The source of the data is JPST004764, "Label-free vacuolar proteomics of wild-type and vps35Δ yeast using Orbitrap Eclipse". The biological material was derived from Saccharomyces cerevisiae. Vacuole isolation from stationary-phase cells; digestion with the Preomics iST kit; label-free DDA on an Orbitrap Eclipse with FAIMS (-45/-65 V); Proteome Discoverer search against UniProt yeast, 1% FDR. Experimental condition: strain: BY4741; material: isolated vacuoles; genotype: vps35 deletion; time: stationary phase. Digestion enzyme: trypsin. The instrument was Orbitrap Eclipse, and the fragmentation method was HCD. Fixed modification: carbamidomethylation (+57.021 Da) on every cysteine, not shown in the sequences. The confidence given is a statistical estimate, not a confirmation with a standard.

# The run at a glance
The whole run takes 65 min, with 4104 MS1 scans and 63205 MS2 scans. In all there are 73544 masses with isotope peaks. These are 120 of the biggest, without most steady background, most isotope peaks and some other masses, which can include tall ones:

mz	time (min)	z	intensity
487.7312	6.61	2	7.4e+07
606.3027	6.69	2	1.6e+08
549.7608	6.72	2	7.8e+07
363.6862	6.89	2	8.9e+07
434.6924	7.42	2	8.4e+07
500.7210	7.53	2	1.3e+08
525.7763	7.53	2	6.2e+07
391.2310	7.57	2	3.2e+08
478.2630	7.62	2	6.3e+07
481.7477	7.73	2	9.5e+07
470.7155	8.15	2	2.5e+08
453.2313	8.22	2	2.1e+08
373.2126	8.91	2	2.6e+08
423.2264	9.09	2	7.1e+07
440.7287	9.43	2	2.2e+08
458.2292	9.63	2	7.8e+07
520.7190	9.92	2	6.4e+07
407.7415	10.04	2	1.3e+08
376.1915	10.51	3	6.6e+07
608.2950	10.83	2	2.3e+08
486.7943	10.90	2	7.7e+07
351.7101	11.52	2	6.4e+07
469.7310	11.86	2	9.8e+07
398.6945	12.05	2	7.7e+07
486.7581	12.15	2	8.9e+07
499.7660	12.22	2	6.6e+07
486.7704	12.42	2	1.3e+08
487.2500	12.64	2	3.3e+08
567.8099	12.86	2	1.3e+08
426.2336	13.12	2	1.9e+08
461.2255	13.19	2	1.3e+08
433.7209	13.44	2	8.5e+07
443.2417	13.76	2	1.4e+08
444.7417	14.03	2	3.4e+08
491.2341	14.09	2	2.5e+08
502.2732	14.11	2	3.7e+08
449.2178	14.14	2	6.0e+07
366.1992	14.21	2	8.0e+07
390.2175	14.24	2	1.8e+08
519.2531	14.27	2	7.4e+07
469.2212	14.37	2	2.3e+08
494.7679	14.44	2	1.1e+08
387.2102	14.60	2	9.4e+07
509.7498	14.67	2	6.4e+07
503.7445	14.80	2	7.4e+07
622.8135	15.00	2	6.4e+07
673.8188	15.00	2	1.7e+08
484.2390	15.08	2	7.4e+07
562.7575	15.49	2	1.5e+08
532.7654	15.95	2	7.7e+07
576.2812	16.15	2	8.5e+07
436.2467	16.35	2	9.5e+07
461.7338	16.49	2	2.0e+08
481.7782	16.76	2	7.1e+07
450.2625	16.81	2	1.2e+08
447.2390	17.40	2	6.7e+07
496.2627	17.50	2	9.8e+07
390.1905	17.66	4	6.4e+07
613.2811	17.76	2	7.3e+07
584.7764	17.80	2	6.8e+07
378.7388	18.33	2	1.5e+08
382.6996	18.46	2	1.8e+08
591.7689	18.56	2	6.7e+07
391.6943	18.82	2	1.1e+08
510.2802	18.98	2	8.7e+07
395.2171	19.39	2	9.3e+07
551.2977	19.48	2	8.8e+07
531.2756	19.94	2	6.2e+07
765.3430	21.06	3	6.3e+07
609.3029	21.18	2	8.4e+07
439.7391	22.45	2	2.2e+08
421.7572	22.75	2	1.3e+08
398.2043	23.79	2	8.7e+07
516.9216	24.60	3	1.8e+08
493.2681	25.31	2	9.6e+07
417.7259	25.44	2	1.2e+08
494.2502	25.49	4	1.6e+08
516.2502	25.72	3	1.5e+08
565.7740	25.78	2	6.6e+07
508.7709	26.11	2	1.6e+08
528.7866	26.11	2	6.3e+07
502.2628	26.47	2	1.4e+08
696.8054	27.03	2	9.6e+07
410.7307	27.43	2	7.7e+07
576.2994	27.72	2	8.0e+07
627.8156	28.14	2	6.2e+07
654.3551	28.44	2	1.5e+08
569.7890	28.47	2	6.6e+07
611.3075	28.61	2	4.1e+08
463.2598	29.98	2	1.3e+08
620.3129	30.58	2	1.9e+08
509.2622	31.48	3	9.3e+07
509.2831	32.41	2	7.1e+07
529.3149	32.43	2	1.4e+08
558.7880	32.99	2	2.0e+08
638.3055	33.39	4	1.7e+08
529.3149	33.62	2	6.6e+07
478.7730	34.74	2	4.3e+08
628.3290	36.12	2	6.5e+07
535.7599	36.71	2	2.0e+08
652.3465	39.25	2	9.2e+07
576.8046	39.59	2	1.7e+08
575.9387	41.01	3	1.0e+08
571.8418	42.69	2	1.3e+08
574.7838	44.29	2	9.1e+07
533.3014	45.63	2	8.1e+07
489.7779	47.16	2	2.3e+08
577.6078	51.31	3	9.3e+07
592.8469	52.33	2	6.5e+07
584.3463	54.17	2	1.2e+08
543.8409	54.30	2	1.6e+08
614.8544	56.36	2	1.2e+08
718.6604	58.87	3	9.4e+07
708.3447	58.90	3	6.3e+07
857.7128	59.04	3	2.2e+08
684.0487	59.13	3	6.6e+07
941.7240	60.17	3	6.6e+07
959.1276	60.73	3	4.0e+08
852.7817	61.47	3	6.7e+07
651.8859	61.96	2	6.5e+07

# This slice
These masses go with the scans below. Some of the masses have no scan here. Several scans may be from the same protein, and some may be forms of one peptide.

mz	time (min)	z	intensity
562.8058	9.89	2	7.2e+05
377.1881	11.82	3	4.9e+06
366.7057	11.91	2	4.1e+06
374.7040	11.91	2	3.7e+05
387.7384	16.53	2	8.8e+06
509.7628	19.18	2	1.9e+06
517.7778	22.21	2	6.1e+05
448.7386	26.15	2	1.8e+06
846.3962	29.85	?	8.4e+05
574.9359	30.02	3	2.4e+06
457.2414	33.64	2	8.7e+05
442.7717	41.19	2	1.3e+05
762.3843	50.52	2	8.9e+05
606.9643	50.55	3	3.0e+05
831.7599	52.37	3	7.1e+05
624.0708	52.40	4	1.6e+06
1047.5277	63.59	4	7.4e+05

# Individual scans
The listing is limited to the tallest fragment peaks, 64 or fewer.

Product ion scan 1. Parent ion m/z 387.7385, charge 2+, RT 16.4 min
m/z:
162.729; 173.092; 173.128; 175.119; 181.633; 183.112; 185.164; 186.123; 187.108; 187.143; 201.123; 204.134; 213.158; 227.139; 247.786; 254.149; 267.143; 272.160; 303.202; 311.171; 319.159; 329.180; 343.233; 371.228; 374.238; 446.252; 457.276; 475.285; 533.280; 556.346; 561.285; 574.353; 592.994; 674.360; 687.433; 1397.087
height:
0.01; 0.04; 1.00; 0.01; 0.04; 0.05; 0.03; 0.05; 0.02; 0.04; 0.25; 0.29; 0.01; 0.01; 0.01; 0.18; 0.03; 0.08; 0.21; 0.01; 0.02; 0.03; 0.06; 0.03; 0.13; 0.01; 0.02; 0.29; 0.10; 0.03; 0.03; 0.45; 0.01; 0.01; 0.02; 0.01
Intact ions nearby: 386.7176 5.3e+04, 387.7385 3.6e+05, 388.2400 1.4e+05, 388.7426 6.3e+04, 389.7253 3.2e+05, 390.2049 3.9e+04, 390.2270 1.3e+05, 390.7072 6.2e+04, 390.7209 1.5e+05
Sequence: SLVTAVGK
How sure: secure
Ions assigned:
m/z 204.134: y2
m/z 303.202: y3
m/z 374.238: y4
m/z 475.285: y5
m/z 574.353: y6
m/z 687.433: y7
m/z 201.123: b2
m/z 186.123: y2-H2O
m/z 187.108: y2-NH3
m/z 457.276: y5-H2O
m/z 556.346: y6-H2O
m/z 183.112: b2-H2O
m/z 173.128: a2
m/z 173.092: internal TA
m/z 185.164: internal LV-CO
m/z 213.158: internal LV
m/z 254.149: internal VTA-H2O
m/z 272.160: internal VTA
m/z 329.180: internal TAVG
m/z 371.228: internal VTAV

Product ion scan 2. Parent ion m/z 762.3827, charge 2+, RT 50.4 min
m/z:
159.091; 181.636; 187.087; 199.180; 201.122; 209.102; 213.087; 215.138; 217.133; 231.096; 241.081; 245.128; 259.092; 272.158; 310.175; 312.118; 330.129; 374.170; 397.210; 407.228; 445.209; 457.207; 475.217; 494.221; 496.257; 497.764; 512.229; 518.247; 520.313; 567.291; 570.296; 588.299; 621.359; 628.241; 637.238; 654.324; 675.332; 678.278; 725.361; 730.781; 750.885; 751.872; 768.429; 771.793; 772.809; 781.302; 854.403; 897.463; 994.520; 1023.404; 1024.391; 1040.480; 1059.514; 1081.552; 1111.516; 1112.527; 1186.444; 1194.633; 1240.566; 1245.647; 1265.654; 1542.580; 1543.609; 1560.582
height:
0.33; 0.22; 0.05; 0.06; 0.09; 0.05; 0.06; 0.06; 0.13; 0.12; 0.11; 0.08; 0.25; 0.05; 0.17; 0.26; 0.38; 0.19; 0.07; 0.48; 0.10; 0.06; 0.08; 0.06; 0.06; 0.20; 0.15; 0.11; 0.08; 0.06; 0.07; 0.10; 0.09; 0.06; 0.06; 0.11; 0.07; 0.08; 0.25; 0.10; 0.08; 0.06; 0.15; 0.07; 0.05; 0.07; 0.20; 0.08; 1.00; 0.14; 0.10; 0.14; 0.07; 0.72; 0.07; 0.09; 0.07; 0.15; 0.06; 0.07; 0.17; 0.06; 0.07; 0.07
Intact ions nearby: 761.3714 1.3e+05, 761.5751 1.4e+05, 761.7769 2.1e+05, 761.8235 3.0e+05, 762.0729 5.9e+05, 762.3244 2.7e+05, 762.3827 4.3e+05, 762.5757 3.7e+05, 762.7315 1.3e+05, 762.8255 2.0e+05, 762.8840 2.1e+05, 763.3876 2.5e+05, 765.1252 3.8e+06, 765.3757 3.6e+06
Sequence: EEALSPEFTLPYK
How sure: secure
Ions assigned:
m/z 310.175: y2
m/z 407.228: y3
m/z 520.313: y4
m/z 621.359: y5
m/z 768.429: y6
m/z 897.463: y7
m/z 994.520: y8
m/z 497.764: y8++
m/z 1081.552: y9
m/z 1194.633: y10
m/z 259.092: b2
m/z 330.129: b3
m/z 241.081: b2-H2O
m/z 312.118: b3-H2O
m/z 512.229: b5-H2O
m/z 231.096: a2
m/z 201.122: internal LS
m/z 215.138: internal TL
m/z 272.158: internal ALS
m/z 374.170: internal PEF
m/z 475.217: internal PEFT
m/z 588.299: internal PEFTL

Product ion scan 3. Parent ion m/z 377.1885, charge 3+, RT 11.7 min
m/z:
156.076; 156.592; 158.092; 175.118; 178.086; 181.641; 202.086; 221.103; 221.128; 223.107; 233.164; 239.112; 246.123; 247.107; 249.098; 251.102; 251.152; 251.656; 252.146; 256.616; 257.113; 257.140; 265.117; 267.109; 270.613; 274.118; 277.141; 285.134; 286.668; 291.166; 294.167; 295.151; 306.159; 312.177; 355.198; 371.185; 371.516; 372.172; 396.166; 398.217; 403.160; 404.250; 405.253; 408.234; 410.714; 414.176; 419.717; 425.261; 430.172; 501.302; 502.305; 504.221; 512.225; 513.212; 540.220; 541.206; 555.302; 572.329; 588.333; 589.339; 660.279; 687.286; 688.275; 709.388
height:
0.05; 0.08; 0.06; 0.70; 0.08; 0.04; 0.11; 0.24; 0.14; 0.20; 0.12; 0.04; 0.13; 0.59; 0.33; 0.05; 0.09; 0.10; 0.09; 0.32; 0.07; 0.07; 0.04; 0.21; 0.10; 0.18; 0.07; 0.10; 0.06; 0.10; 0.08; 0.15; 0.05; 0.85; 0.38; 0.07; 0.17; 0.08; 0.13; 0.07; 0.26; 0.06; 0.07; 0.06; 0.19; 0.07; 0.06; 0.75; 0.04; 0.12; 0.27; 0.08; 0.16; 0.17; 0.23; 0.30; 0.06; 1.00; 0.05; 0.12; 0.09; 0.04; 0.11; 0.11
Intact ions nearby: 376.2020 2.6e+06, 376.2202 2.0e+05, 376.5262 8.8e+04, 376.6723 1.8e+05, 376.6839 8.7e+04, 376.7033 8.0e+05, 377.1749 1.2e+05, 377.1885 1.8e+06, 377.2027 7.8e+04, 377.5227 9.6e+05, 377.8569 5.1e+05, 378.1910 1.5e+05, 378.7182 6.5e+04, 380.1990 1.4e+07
Sequence: QYEHFIHR
How sure: secure
Ions assigned:
m/z 175.118: y1
m/z 312.177: y2
m/z 156.592: y2++
m/z 425.261: y3
m/z 572.329: y4
m/z 286.668: y4++
m/z 709.388: y5
m/z 355.198: y5++
m/z 419.717: y6++
m/z 158.092: y1-NH3
m/z 294.167: y2-H2O
m/z 295.151: y2-NH3
m/z 408.234: y3-NH3
m/z 555.302: y4-NH3
m/z 410.714: y6-H2O++
m/z 274.118: b2-H2O
m/z 403.160: b3-H2O
m/z 540.220: b4-H2O
m/z 541.206: b4-NH3
m/z 270.613: b4-H2O++
m/z 687.286: b5-H2O
m/z 688.275: b5-NH3
m/z 371.185: parent-H2O+++
m/z 371.516: parent-NH3+++
m/z 239.112: internal EH-CO
m/z 249.098: internal EH-H2O
m/z 257.140: internal HF-CO
m/z 267.109: internal EH
m/z 285.134: internal HF
m/z 396.166: internal EHF-H2O
m/z 398.217: internal HFI
m/z 414.176: internal EHF
m/z 430.172: internal YEH

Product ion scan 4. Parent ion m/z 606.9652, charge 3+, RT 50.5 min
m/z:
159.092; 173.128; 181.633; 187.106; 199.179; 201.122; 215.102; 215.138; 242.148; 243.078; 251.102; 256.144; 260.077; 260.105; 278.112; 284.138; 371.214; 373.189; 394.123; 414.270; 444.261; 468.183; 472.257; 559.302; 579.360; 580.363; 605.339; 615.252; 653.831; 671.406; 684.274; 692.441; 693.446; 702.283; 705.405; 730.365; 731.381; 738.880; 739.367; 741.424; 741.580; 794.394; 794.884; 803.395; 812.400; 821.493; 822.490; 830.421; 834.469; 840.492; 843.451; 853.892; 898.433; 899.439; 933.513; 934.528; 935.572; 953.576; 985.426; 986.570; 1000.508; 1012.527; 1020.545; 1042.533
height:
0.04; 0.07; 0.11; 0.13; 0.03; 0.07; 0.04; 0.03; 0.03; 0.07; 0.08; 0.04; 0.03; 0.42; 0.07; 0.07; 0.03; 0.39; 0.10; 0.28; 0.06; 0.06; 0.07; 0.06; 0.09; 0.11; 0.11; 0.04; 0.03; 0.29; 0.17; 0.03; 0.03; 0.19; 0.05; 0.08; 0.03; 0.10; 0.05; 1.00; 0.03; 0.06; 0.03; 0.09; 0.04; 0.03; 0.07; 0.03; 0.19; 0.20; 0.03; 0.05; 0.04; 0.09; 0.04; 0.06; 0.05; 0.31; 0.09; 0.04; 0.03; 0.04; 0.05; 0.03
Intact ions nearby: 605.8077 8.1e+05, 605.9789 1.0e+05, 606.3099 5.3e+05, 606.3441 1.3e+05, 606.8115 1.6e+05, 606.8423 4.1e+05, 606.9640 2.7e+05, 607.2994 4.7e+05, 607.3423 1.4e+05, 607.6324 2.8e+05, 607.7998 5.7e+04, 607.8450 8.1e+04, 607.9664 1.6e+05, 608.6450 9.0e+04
Sequence: HSQDFSPWYGSIPGLK
How sure: probable
Ions assigned:
m/z 414.270: y4
m/z 671.406: y7
m/z 834.469: y8
m/z 1020.545: y9
m/z 559.302: y10++
m/z 468.183: b4
m/z 615.252: b5
m/z 702.283: b6
m/z 684.274: b6-H2O
m/z 159.092: imm W

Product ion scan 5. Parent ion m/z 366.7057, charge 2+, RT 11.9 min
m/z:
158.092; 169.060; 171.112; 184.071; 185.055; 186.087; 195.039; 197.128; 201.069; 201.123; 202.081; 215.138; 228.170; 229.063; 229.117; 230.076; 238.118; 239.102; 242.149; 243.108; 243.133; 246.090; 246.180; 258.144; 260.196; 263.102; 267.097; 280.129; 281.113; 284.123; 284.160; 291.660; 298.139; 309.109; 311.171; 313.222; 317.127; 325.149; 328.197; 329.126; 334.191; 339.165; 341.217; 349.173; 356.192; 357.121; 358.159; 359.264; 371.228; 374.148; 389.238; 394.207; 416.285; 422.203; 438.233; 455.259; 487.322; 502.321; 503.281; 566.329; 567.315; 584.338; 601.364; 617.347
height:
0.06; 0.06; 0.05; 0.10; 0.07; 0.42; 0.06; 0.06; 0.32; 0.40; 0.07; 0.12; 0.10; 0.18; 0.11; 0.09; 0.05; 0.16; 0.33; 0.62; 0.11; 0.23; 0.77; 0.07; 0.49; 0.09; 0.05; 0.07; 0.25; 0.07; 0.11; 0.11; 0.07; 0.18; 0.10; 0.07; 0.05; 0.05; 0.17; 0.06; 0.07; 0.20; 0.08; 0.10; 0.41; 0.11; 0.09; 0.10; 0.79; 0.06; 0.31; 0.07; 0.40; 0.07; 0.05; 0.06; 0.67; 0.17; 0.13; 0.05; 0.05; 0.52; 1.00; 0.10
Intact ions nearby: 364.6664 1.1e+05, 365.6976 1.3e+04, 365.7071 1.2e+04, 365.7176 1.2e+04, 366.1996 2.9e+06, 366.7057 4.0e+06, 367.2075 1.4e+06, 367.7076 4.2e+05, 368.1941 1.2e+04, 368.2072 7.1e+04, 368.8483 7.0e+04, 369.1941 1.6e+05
Sequence: MNAGIVK
How sure: secure
Ions assigned:
m/z 246.180: y2
m/z 359.264: y3
m/z 416.285: y4
m/z 487.322: y5
m/z 601.364: y6
m/z 246.090: b2
m/z 317.127: b3
m/z 374.148: b4
m/z 228.170: y2-H2O
m/z 584.338: y6-NH3
m/z 229.063: b2-NH3
m/z 357.121: b4-NH3
m/z 242.149: internal AGI
m/z 243.108: internal NAG
m/z 341.217: internal AGIV
m/z 356.192: internal NAGI

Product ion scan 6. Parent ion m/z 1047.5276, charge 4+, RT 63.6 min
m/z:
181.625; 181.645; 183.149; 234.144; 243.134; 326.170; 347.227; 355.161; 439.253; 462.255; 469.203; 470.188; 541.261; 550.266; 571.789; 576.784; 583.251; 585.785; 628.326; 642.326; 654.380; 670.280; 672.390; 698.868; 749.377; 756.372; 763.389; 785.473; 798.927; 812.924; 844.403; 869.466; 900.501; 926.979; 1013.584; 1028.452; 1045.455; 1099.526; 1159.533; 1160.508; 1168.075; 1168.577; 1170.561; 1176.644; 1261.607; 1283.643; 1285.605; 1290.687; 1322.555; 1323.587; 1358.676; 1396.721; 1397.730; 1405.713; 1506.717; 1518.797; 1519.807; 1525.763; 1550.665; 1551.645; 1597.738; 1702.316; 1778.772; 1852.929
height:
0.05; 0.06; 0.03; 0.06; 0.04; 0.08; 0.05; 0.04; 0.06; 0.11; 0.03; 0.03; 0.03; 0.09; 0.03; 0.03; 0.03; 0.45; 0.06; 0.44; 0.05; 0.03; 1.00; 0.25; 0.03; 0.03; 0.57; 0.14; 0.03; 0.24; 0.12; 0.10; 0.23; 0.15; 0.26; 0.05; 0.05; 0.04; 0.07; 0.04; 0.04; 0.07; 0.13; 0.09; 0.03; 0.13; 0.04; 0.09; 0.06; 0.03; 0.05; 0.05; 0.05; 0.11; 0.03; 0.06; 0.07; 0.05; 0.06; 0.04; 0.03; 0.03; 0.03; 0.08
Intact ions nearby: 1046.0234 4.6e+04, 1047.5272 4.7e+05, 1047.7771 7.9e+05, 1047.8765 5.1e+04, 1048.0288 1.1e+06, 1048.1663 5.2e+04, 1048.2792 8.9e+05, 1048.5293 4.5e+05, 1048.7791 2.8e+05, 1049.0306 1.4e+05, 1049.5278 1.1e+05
Sequence: IGHGGIHGDPSAALLEVLDPEQNNSFLDNYLDIPIDLSK
How sure: secure
Ions assigned:
m/z 234.144: y2
m/z 347.227: y3
m/z 462.255: y4
m/z 672.390: y6
m/z 785.473: y7
m/z 900.501: y8
m/z 1013.584: y9
m/z 1176.644: y10
m/z 1290.687: y11
m/z 1405.713: y12
m/z 1518.797: y13
m/z 1168.075: y20++
m/z 1358.676: y38+++
m/z 844.403: b9
m/z 1099.526: b12
m/z 550.266: b12++
m/z 1170.561: b13
m/z 585.785: b13++
m/z 1283.643: b14
m/z 642.326: b14++
m/z 1396.721: b15
m/z 698.868: b15++
m/z 1525.763: b16
m/z 763.389: b16++
m/z 812.924: b17++
m/z 869.466: b18++
m/z 926.979: b19++
m/z 1261.607: b25++
m/z 654.380: y6-H2O
m/z 541.261: b12-H2O++
m/z 576.784: b13-H2O++
m/z 243.134: internal LE
m/z 326.170: internal LDP
m/z 355.161: internal PEQ
m/z 439.253: internal LDIP
m/z 469.203: internal PEQN
m/z 470.188: internal DPEQ
m/z 670.280: internal PEQNNS
m/z 1168.577: y20++ 13C
m/z 1397.730: b15 13C
m/z 1519.807: y13 13C

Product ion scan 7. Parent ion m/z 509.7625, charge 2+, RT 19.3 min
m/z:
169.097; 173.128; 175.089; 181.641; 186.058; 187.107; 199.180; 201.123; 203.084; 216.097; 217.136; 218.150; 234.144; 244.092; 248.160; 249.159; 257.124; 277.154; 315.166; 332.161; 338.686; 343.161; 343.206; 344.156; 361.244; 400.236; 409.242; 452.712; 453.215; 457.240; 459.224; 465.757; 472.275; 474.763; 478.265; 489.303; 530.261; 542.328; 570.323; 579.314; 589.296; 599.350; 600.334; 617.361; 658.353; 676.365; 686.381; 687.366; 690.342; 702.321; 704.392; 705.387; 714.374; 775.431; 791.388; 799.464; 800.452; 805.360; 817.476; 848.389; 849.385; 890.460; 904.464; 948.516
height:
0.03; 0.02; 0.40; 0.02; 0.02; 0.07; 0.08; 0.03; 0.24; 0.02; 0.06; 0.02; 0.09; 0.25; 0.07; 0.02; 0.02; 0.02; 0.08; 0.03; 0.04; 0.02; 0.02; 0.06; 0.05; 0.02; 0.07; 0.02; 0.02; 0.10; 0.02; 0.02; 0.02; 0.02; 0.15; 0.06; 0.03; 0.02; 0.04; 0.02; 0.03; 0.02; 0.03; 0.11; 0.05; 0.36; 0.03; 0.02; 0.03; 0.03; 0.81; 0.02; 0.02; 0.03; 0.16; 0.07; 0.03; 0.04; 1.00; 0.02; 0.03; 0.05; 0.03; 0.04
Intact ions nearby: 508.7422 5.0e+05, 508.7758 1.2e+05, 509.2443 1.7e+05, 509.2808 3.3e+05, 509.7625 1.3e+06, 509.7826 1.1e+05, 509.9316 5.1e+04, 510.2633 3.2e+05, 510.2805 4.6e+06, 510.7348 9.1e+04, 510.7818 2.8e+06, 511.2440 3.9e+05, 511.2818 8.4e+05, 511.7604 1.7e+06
Sequence: GADVPTPYAK
How sure: secure
Ions assigned:
m/z 218.150: y2
m/z 478.265: y4
m/z 579.314: y5
m/z 676.365: y6
m/z 338.686: y6++
m/z 775.431: y7
m/z 890.460: y8
m/z 244.092: b3
m/z 343.161: b4
m/z 201.123: y2-NH3
m/z 658.353: y6-H2O
m/z 216.097: a3
m/z 315.166: a4

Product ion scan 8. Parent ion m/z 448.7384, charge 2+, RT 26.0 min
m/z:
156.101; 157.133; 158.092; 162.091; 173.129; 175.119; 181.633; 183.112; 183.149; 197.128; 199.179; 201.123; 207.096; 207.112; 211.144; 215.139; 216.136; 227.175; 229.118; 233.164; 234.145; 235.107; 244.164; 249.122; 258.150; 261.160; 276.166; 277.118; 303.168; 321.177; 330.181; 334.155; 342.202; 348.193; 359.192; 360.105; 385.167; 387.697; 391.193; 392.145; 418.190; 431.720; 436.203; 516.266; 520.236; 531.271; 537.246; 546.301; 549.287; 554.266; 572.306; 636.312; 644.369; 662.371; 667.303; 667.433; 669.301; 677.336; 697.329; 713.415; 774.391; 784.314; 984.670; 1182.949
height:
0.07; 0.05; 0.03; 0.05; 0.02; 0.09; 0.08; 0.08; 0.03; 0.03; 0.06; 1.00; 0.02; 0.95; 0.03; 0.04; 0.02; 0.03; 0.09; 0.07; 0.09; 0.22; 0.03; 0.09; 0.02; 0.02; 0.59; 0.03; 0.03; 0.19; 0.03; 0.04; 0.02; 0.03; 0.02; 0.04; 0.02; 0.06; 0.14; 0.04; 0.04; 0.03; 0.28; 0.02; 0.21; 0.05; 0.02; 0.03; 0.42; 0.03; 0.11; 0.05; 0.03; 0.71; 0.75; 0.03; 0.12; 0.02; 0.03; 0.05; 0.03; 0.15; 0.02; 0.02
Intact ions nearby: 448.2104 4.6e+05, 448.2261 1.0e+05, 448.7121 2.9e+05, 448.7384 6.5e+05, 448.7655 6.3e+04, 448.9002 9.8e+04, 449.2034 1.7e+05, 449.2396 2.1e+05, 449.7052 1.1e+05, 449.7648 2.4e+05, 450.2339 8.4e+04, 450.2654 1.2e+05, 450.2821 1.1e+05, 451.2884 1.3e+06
Sequence: SFILDSSK
How sure: secure
Ions assigned:
m/z 234.145: y2
m/z 321.177: y3
m/z 436.203: y4
m/z 549.287: y5
m/z 662.371: y6
m/z 235.107: b2
m/z 348.193: b3
m/z 216.136: y2-H2O
m/z 303.168: y3-H2O
m/z 418.190: y4-H2O
m/z 531.271: y5-H2O
m/z 330.181: b3-H2O
m/z 207.112: a2
m/z 342.202: internal ILD

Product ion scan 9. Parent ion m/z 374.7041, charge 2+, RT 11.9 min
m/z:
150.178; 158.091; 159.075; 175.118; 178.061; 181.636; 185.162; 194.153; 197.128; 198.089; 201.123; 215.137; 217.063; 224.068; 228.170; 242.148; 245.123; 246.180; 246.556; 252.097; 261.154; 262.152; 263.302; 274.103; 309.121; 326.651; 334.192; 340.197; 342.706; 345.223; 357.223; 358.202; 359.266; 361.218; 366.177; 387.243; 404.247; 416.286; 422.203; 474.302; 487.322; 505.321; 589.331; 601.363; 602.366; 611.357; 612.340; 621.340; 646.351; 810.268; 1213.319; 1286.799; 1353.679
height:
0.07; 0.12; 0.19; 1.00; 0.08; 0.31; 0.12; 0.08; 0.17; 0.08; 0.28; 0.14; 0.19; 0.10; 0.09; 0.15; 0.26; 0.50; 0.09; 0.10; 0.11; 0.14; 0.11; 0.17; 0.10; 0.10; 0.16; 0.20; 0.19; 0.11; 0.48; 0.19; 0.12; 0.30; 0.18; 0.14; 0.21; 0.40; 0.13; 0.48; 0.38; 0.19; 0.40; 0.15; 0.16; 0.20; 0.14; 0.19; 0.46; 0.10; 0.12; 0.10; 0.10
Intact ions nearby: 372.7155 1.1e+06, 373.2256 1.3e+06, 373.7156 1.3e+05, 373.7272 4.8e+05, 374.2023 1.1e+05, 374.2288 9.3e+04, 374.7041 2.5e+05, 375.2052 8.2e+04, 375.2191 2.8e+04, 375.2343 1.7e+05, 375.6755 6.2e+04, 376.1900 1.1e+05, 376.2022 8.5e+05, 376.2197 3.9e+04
Compared with scan 5, the neutral mass is about 16.00 Da heavier. Recurring here: that scan's y2, y3, y4, y5 and y6.
Sequence: M(ox)NAGIVK
How sure: probable
Ions assigned:
m/z 246.180: y2
m/z 359.266: y3
m/z 416.286: y4
m/z 487.322: y5
m/z 601.363: y6
m/z 228.170: y2-H2O
m/z 198.089: b2-CH4SO
m/z 342.706: parent-CH4SO++
Looks chimeric with: TGDLSVR/2 at m/z 374.20, with b2 159.075, y1 175.118, b3 274.103, y3 361.218, y4 474.302, y5 589.331, y6 646.351

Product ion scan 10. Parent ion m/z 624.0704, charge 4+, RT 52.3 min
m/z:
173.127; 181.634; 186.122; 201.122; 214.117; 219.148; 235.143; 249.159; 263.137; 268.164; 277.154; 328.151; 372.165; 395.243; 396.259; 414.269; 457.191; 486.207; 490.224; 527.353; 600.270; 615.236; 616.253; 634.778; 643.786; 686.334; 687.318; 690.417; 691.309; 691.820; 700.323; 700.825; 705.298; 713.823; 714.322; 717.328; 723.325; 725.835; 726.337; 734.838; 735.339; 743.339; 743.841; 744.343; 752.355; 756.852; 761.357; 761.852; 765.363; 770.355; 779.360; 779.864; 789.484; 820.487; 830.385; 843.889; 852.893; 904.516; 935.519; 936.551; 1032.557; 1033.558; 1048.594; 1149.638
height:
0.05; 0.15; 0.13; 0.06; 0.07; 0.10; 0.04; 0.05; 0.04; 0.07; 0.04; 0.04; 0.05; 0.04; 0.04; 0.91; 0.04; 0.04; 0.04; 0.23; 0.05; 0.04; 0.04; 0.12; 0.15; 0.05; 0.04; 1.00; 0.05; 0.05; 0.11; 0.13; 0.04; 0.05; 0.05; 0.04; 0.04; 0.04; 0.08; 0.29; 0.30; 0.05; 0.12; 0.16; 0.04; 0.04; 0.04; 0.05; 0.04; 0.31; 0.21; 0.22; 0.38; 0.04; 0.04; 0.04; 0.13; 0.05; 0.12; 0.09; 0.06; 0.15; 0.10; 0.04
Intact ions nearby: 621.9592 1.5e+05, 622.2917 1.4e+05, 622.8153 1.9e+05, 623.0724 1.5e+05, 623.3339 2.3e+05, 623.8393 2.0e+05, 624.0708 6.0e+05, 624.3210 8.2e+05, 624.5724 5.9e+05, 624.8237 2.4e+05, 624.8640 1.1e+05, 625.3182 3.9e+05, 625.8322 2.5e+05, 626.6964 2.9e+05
Sequence: SFHNEKPETESLSAFVYLPGLK
How sure: secure
Ions assigned:
m/z 414.269: y4
m/z 527.353: y5
m/z 690.417: y6
m/z 789.484: y7
m/z 395.243: y7++
m/z 936.551: y8
m/z 372.165: b3
m/z 486.207: b4
m/z 743.339: b6
m/z 600.270: b10++
m/z 643.786: b11++
m/z 700.323: b12++
m/z 743.841: b13++
m/z 779.360: b14++
m/z 852.893: b15++
m/z 396.259: y4-H2O
m/z 634.778: b11-H2O++
m/z 734.838: b13-H2O++
m/z 770.355: b14-H2O++
m/z 843.889: b15-H2O++
m/z 173.127: internal SL-CO
m/z 201.122: internal SL
m/z 235.143: internal VY-CO
m/z 249.159: internal YL-CO
m/z 263.137: internal VY
m/z 268.164: internal LPG
m/z 277.154: internal YL
m/z 328.151: internal PET
m/z 457.191: internal PETE
m/z 700.825: b12++ 13C
m/z 735.339: b13-H2O++ 13C
m/z 744.343: b13++ 13C
m/z 779.864: b14++ 13C

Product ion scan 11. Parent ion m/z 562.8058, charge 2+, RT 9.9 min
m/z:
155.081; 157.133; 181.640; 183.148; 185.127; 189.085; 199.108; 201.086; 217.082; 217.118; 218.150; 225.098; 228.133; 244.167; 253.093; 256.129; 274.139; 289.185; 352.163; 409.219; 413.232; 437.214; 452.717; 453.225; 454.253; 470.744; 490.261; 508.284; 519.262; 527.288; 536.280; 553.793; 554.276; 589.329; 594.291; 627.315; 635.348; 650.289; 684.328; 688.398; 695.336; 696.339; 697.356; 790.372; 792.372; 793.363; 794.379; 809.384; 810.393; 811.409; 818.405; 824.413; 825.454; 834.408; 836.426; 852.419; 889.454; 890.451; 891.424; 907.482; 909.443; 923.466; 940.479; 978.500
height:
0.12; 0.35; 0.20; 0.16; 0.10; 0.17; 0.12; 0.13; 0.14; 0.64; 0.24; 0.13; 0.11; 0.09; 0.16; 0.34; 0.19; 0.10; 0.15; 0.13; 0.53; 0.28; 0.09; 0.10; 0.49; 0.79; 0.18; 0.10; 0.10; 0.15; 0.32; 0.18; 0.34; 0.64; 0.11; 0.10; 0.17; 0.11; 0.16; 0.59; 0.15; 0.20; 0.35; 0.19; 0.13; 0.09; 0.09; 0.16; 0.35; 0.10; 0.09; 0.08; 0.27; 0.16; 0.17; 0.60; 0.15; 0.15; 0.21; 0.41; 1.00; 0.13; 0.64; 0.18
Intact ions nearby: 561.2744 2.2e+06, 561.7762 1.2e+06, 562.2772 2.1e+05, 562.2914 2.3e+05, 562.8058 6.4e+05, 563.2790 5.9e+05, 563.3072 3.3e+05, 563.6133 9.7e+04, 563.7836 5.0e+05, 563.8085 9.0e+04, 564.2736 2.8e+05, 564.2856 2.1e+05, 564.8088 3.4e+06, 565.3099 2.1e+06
Sequence: AIDHVVNSAAK
How sure: secure
Ions assigned:
m/z 218.150: y2
m/z 289.185: y3
m/z 490.261: y5
m/z 589.329: y6
m/z 688.398: y7
m/z 825.454: y8
m/z 413.232: y8++
m/z 940.479: y9
m/z 470.744: y9++
m/z 527.288: y10++
m/z 185.127: b2
m/z 437.214: b4
m/z 536.280: b5
m/z 635.348: b6
m/z 836.426: b8
m/z 978.500: b10
m/z 923.466: y9-NH3
m/z 818.405: b8-H2O
m/z 889.454: b9-H2O
m/z 157.133: a2
m/z 409.219: a4
m/z 508.284: a5
m/z 553.793: parent-H2O++
m/z 225.098: internal DH-CO
m/z 253.093: internal DH
m/z 352.163: internal DHV
m/z 890.451: b9-H2O 13C

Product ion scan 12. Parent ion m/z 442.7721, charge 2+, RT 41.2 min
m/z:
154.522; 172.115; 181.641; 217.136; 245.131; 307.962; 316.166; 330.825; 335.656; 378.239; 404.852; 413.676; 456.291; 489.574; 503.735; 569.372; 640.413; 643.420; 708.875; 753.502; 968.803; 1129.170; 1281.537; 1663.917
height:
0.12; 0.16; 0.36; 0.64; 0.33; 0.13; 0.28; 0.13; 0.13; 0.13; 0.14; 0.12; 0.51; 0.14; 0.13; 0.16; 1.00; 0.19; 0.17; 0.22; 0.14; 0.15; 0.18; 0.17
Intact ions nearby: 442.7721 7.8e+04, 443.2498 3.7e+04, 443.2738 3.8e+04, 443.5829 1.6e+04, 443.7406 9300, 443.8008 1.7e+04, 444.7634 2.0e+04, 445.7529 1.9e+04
Sequence: MLALPIAR
How sure: secure
Ions assigned:
m/z 456.291: y4
m/z 569.372: y5
m/z 640.413: y6
m/z 753.502: y7
m/z 245.131: b2
m/z 316.166: b3
m/z 217.136: a2

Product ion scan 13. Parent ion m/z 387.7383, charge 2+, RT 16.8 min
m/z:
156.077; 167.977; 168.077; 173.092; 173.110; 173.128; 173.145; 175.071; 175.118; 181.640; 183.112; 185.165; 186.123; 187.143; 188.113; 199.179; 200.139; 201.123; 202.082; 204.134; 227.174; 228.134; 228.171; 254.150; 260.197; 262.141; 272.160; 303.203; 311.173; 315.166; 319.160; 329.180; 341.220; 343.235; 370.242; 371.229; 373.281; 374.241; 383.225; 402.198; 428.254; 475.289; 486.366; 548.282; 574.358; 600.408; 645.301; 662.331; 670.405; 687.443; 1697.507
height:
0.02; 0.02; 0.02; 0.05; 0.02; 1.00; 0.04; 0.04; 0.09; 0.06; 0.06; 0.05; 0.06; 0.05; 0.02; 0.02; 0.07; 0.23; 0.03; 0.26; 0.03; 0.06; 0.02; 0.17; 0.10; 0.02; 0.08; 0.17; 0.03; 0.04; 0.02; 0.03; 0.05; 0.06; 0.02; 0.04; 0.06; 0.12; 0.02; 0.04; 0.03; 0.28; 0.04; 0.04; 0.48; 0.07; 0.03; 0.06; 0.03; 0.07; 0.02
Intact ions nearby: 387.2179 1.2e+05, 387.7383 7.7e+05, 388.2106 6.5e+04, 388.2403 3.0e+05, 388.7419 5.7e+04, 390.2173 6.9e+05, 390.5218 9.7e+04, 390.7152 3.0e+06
Same precursor as scan 1 and at about the same time. Shared peaks include scan 1's b2, y2, y3, y4, y5, y6 and y7.
Sequence: SLVTAVGK
How sure: secure
Ions assigned:
m/z 204.134: y2
m/z 303.203: y3
m/z 374.241: y4
m/z 475.289: y5
m/z 574.358: y6
m/z 687.443: y7
m/z 201.123: b2
m/z 186.123: y2-H2O
m/z 670.405: y7-NH3
m/z 183.112: b2-H2O
m/z 383.225: b4-H2O
m/z 173.128: a2
m/z 173.092: internal TA
m/z 228.134: internal AVG
m/z 254.150: internal VTA-H2O
m/z 272.160: internal VTA
m/z 329.180: internal TAVG
m/z 371.229: internal VTAV

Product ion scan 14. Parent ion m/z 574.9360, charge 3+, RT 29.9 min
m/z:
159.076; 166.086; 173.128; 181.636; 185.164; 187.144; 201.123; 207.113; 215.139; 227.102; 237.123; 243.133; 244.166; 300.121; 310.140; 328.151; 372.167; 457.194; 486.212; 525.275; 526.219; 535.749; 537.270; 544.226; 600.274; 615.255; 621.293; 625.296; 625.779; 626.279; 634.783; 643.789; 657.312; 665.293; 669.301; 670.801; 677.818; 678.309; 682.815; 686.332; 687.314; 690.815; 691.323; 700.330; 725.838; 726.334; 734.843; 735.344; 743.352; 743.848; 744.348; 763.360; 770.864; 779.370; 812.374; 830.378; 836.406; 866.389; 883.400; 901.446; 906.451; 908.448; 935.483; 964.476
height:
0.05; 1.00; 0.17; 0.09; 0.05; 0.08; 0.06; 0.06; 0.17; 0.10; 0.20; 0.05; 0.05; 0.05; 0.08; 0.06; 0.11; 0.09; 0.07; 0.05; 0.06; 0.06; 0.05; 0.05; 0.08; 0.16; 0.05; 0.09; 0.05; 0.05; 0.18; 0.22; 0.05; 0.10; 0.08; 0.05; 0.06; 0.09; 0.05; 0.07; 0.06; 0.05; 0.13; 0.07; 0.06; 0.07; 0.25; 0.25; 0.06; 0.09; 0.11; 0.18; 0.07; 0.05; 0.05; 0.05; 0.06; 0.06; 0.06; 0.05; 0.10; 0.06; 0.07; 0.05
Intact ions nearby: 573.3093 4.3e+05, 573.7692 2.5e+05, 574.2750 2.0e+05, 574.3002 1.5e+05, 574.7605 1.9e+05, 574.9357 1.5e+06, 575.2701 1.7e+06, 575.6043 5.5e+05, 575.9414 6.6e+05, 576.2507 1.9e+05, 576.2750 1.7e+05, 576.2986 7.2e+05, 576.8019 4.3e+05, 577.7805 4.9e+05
Compared with scan 10, this peptide measures about 770.47 Da lighter. Shared peaks include that scan's b3, b4, b6, b10++, b11++, b12++, b13++ and b14++. Moved by the same mass: that scan's y8 to 166.086 (y1 here).
Sequence: SFHNEKPETESLSAF
How sure: secure
Ions assigned:
m/z 166.086: y1
m/z 237.123: y2
m/z 883.400: y8
m/z 372.167: b3
m/z 486.212: b4
m/z 615.255: b5
m/z 743.352: b6
m/z 535.749: b9++
m/z 600.274: b10++
m/z 643.789: b11++
m/z 700.330: b12++
m/z 743.848: b13++
m/z 779.370: b14++
m/z 726.334: b6-NH3
m/z 634.783: b11-H2O++
m/z 691.323: b12-H2O++
m/z 734.843: b13-H2O++
m/z 735.344: b13-NH3++
m/z 770.864: b14-NH3++
m/z 207.113: a2
m/z 159.076: internal SA
m/z 173.128: internal SL-CO
m/z 201.123: internal SL
m/z 227.102: internal PE
m/z 310.140: internal PET-H2O
m/z 328.151: internal PET
m/z 457.194: internal PETE
m/z 544.226: internal PETES
m/z 657.312: internal PETESL
m/z 744.348: b13++ 13C

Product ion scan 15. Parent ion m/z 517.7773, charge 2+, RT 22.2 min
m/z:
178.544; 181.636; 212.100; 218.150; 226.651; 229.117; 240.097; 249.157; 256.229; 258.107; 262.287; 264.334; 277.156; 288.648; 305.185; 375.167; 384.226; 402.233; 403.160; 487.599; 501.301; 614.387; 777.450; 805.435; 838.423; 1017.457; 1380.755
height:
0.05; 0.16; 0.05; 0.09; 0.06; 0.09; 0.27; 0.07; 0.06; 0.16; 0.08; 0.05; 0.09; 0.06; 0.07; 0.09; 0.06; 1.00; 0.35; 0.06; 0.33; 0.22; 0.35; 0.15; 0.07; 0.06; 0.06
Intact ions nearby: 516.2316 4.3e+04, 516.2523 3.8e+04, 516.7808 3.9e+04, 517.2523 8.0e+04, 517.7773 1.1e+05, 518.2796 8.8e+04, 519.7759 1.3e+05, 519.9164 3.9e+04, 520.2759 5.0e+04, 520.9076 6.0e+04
Sequence: EQYLVPSAK
How sure: secure
Ions assigned:
m/z 218.150: y2
m/z 305.185: y3
m/z 402.233: y4
m/z 501.301: y5
m/z 614.387: y6
m/z 777.450: y7
m/z 258.107: b2
m/z 384.226: y4-H2O
m/z 240.097: b2-H2O
m/z 403.160: b3-H2O
m/z 249.157: internal YL-CO
m/z 277.156: internal YL

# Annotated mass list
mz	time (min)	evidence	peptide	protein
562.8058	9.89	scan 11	AIDHVVNSAAK	PDB1
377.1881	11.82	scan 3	QYEHFIHR	MDH3
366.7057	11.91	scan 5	MNAGIVK	MDH3
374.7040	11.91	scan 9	M(ox)NAGIVK	MDH3
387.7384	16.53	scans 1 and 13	SLVTAVGK	MDH3
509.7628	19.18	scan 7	GADVPTPYAK	PDB1
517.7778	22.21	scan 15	EQYLVPSAK	PIM1
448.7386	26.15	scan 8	SFILDSSK	MDH3
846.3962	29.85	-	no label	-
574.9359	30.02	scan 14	SFHNEKPETESLSAF	MDH3
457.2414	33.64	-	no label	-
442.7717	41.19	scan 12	MLALPIAR	PIM1
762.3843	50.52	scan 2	EEALSPEFTLPYK	PDB1
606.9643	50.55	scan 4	HSQDFSPWYGSIPGLK	PDB1
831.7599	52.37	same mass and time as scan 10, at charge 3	SFHNEKPETESLSAFVYLPGLK	MDH3
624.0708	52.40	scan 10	SFHNEKPETESLSAFVYLPGLK	MDH3
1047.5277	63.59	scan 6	IGHGGIHGDPSAALLEVLDPEQNNSFLDNYLDIPIDLSK	PIM1

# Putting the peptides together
- Scans 1, 3, 5, 8, 9, 10, 13 and 14: 6 peptides of Malate dehydrogenase, peroxisomal (MDH3, P32419). These scans cover residues 92-106, 208-215, 251-272 and 335-342 of its 343 residues.
- Scans 2, 4, 7 and 11: 4 peptides of Pyruvate dehydrogenase E1 component subunit beta, mitochondrial (PDB1, P32473). These scans cover residues 125-135, 164-179, 220-232 and 333-342 of its 366 residues.
- Scans 6, 12 and 15: 3 peptides of Lon protease homolog, mitochondrial (PIM1, P36775). These scans cover residues 182-189, 704-742 and 781-789 of its 1133 residues.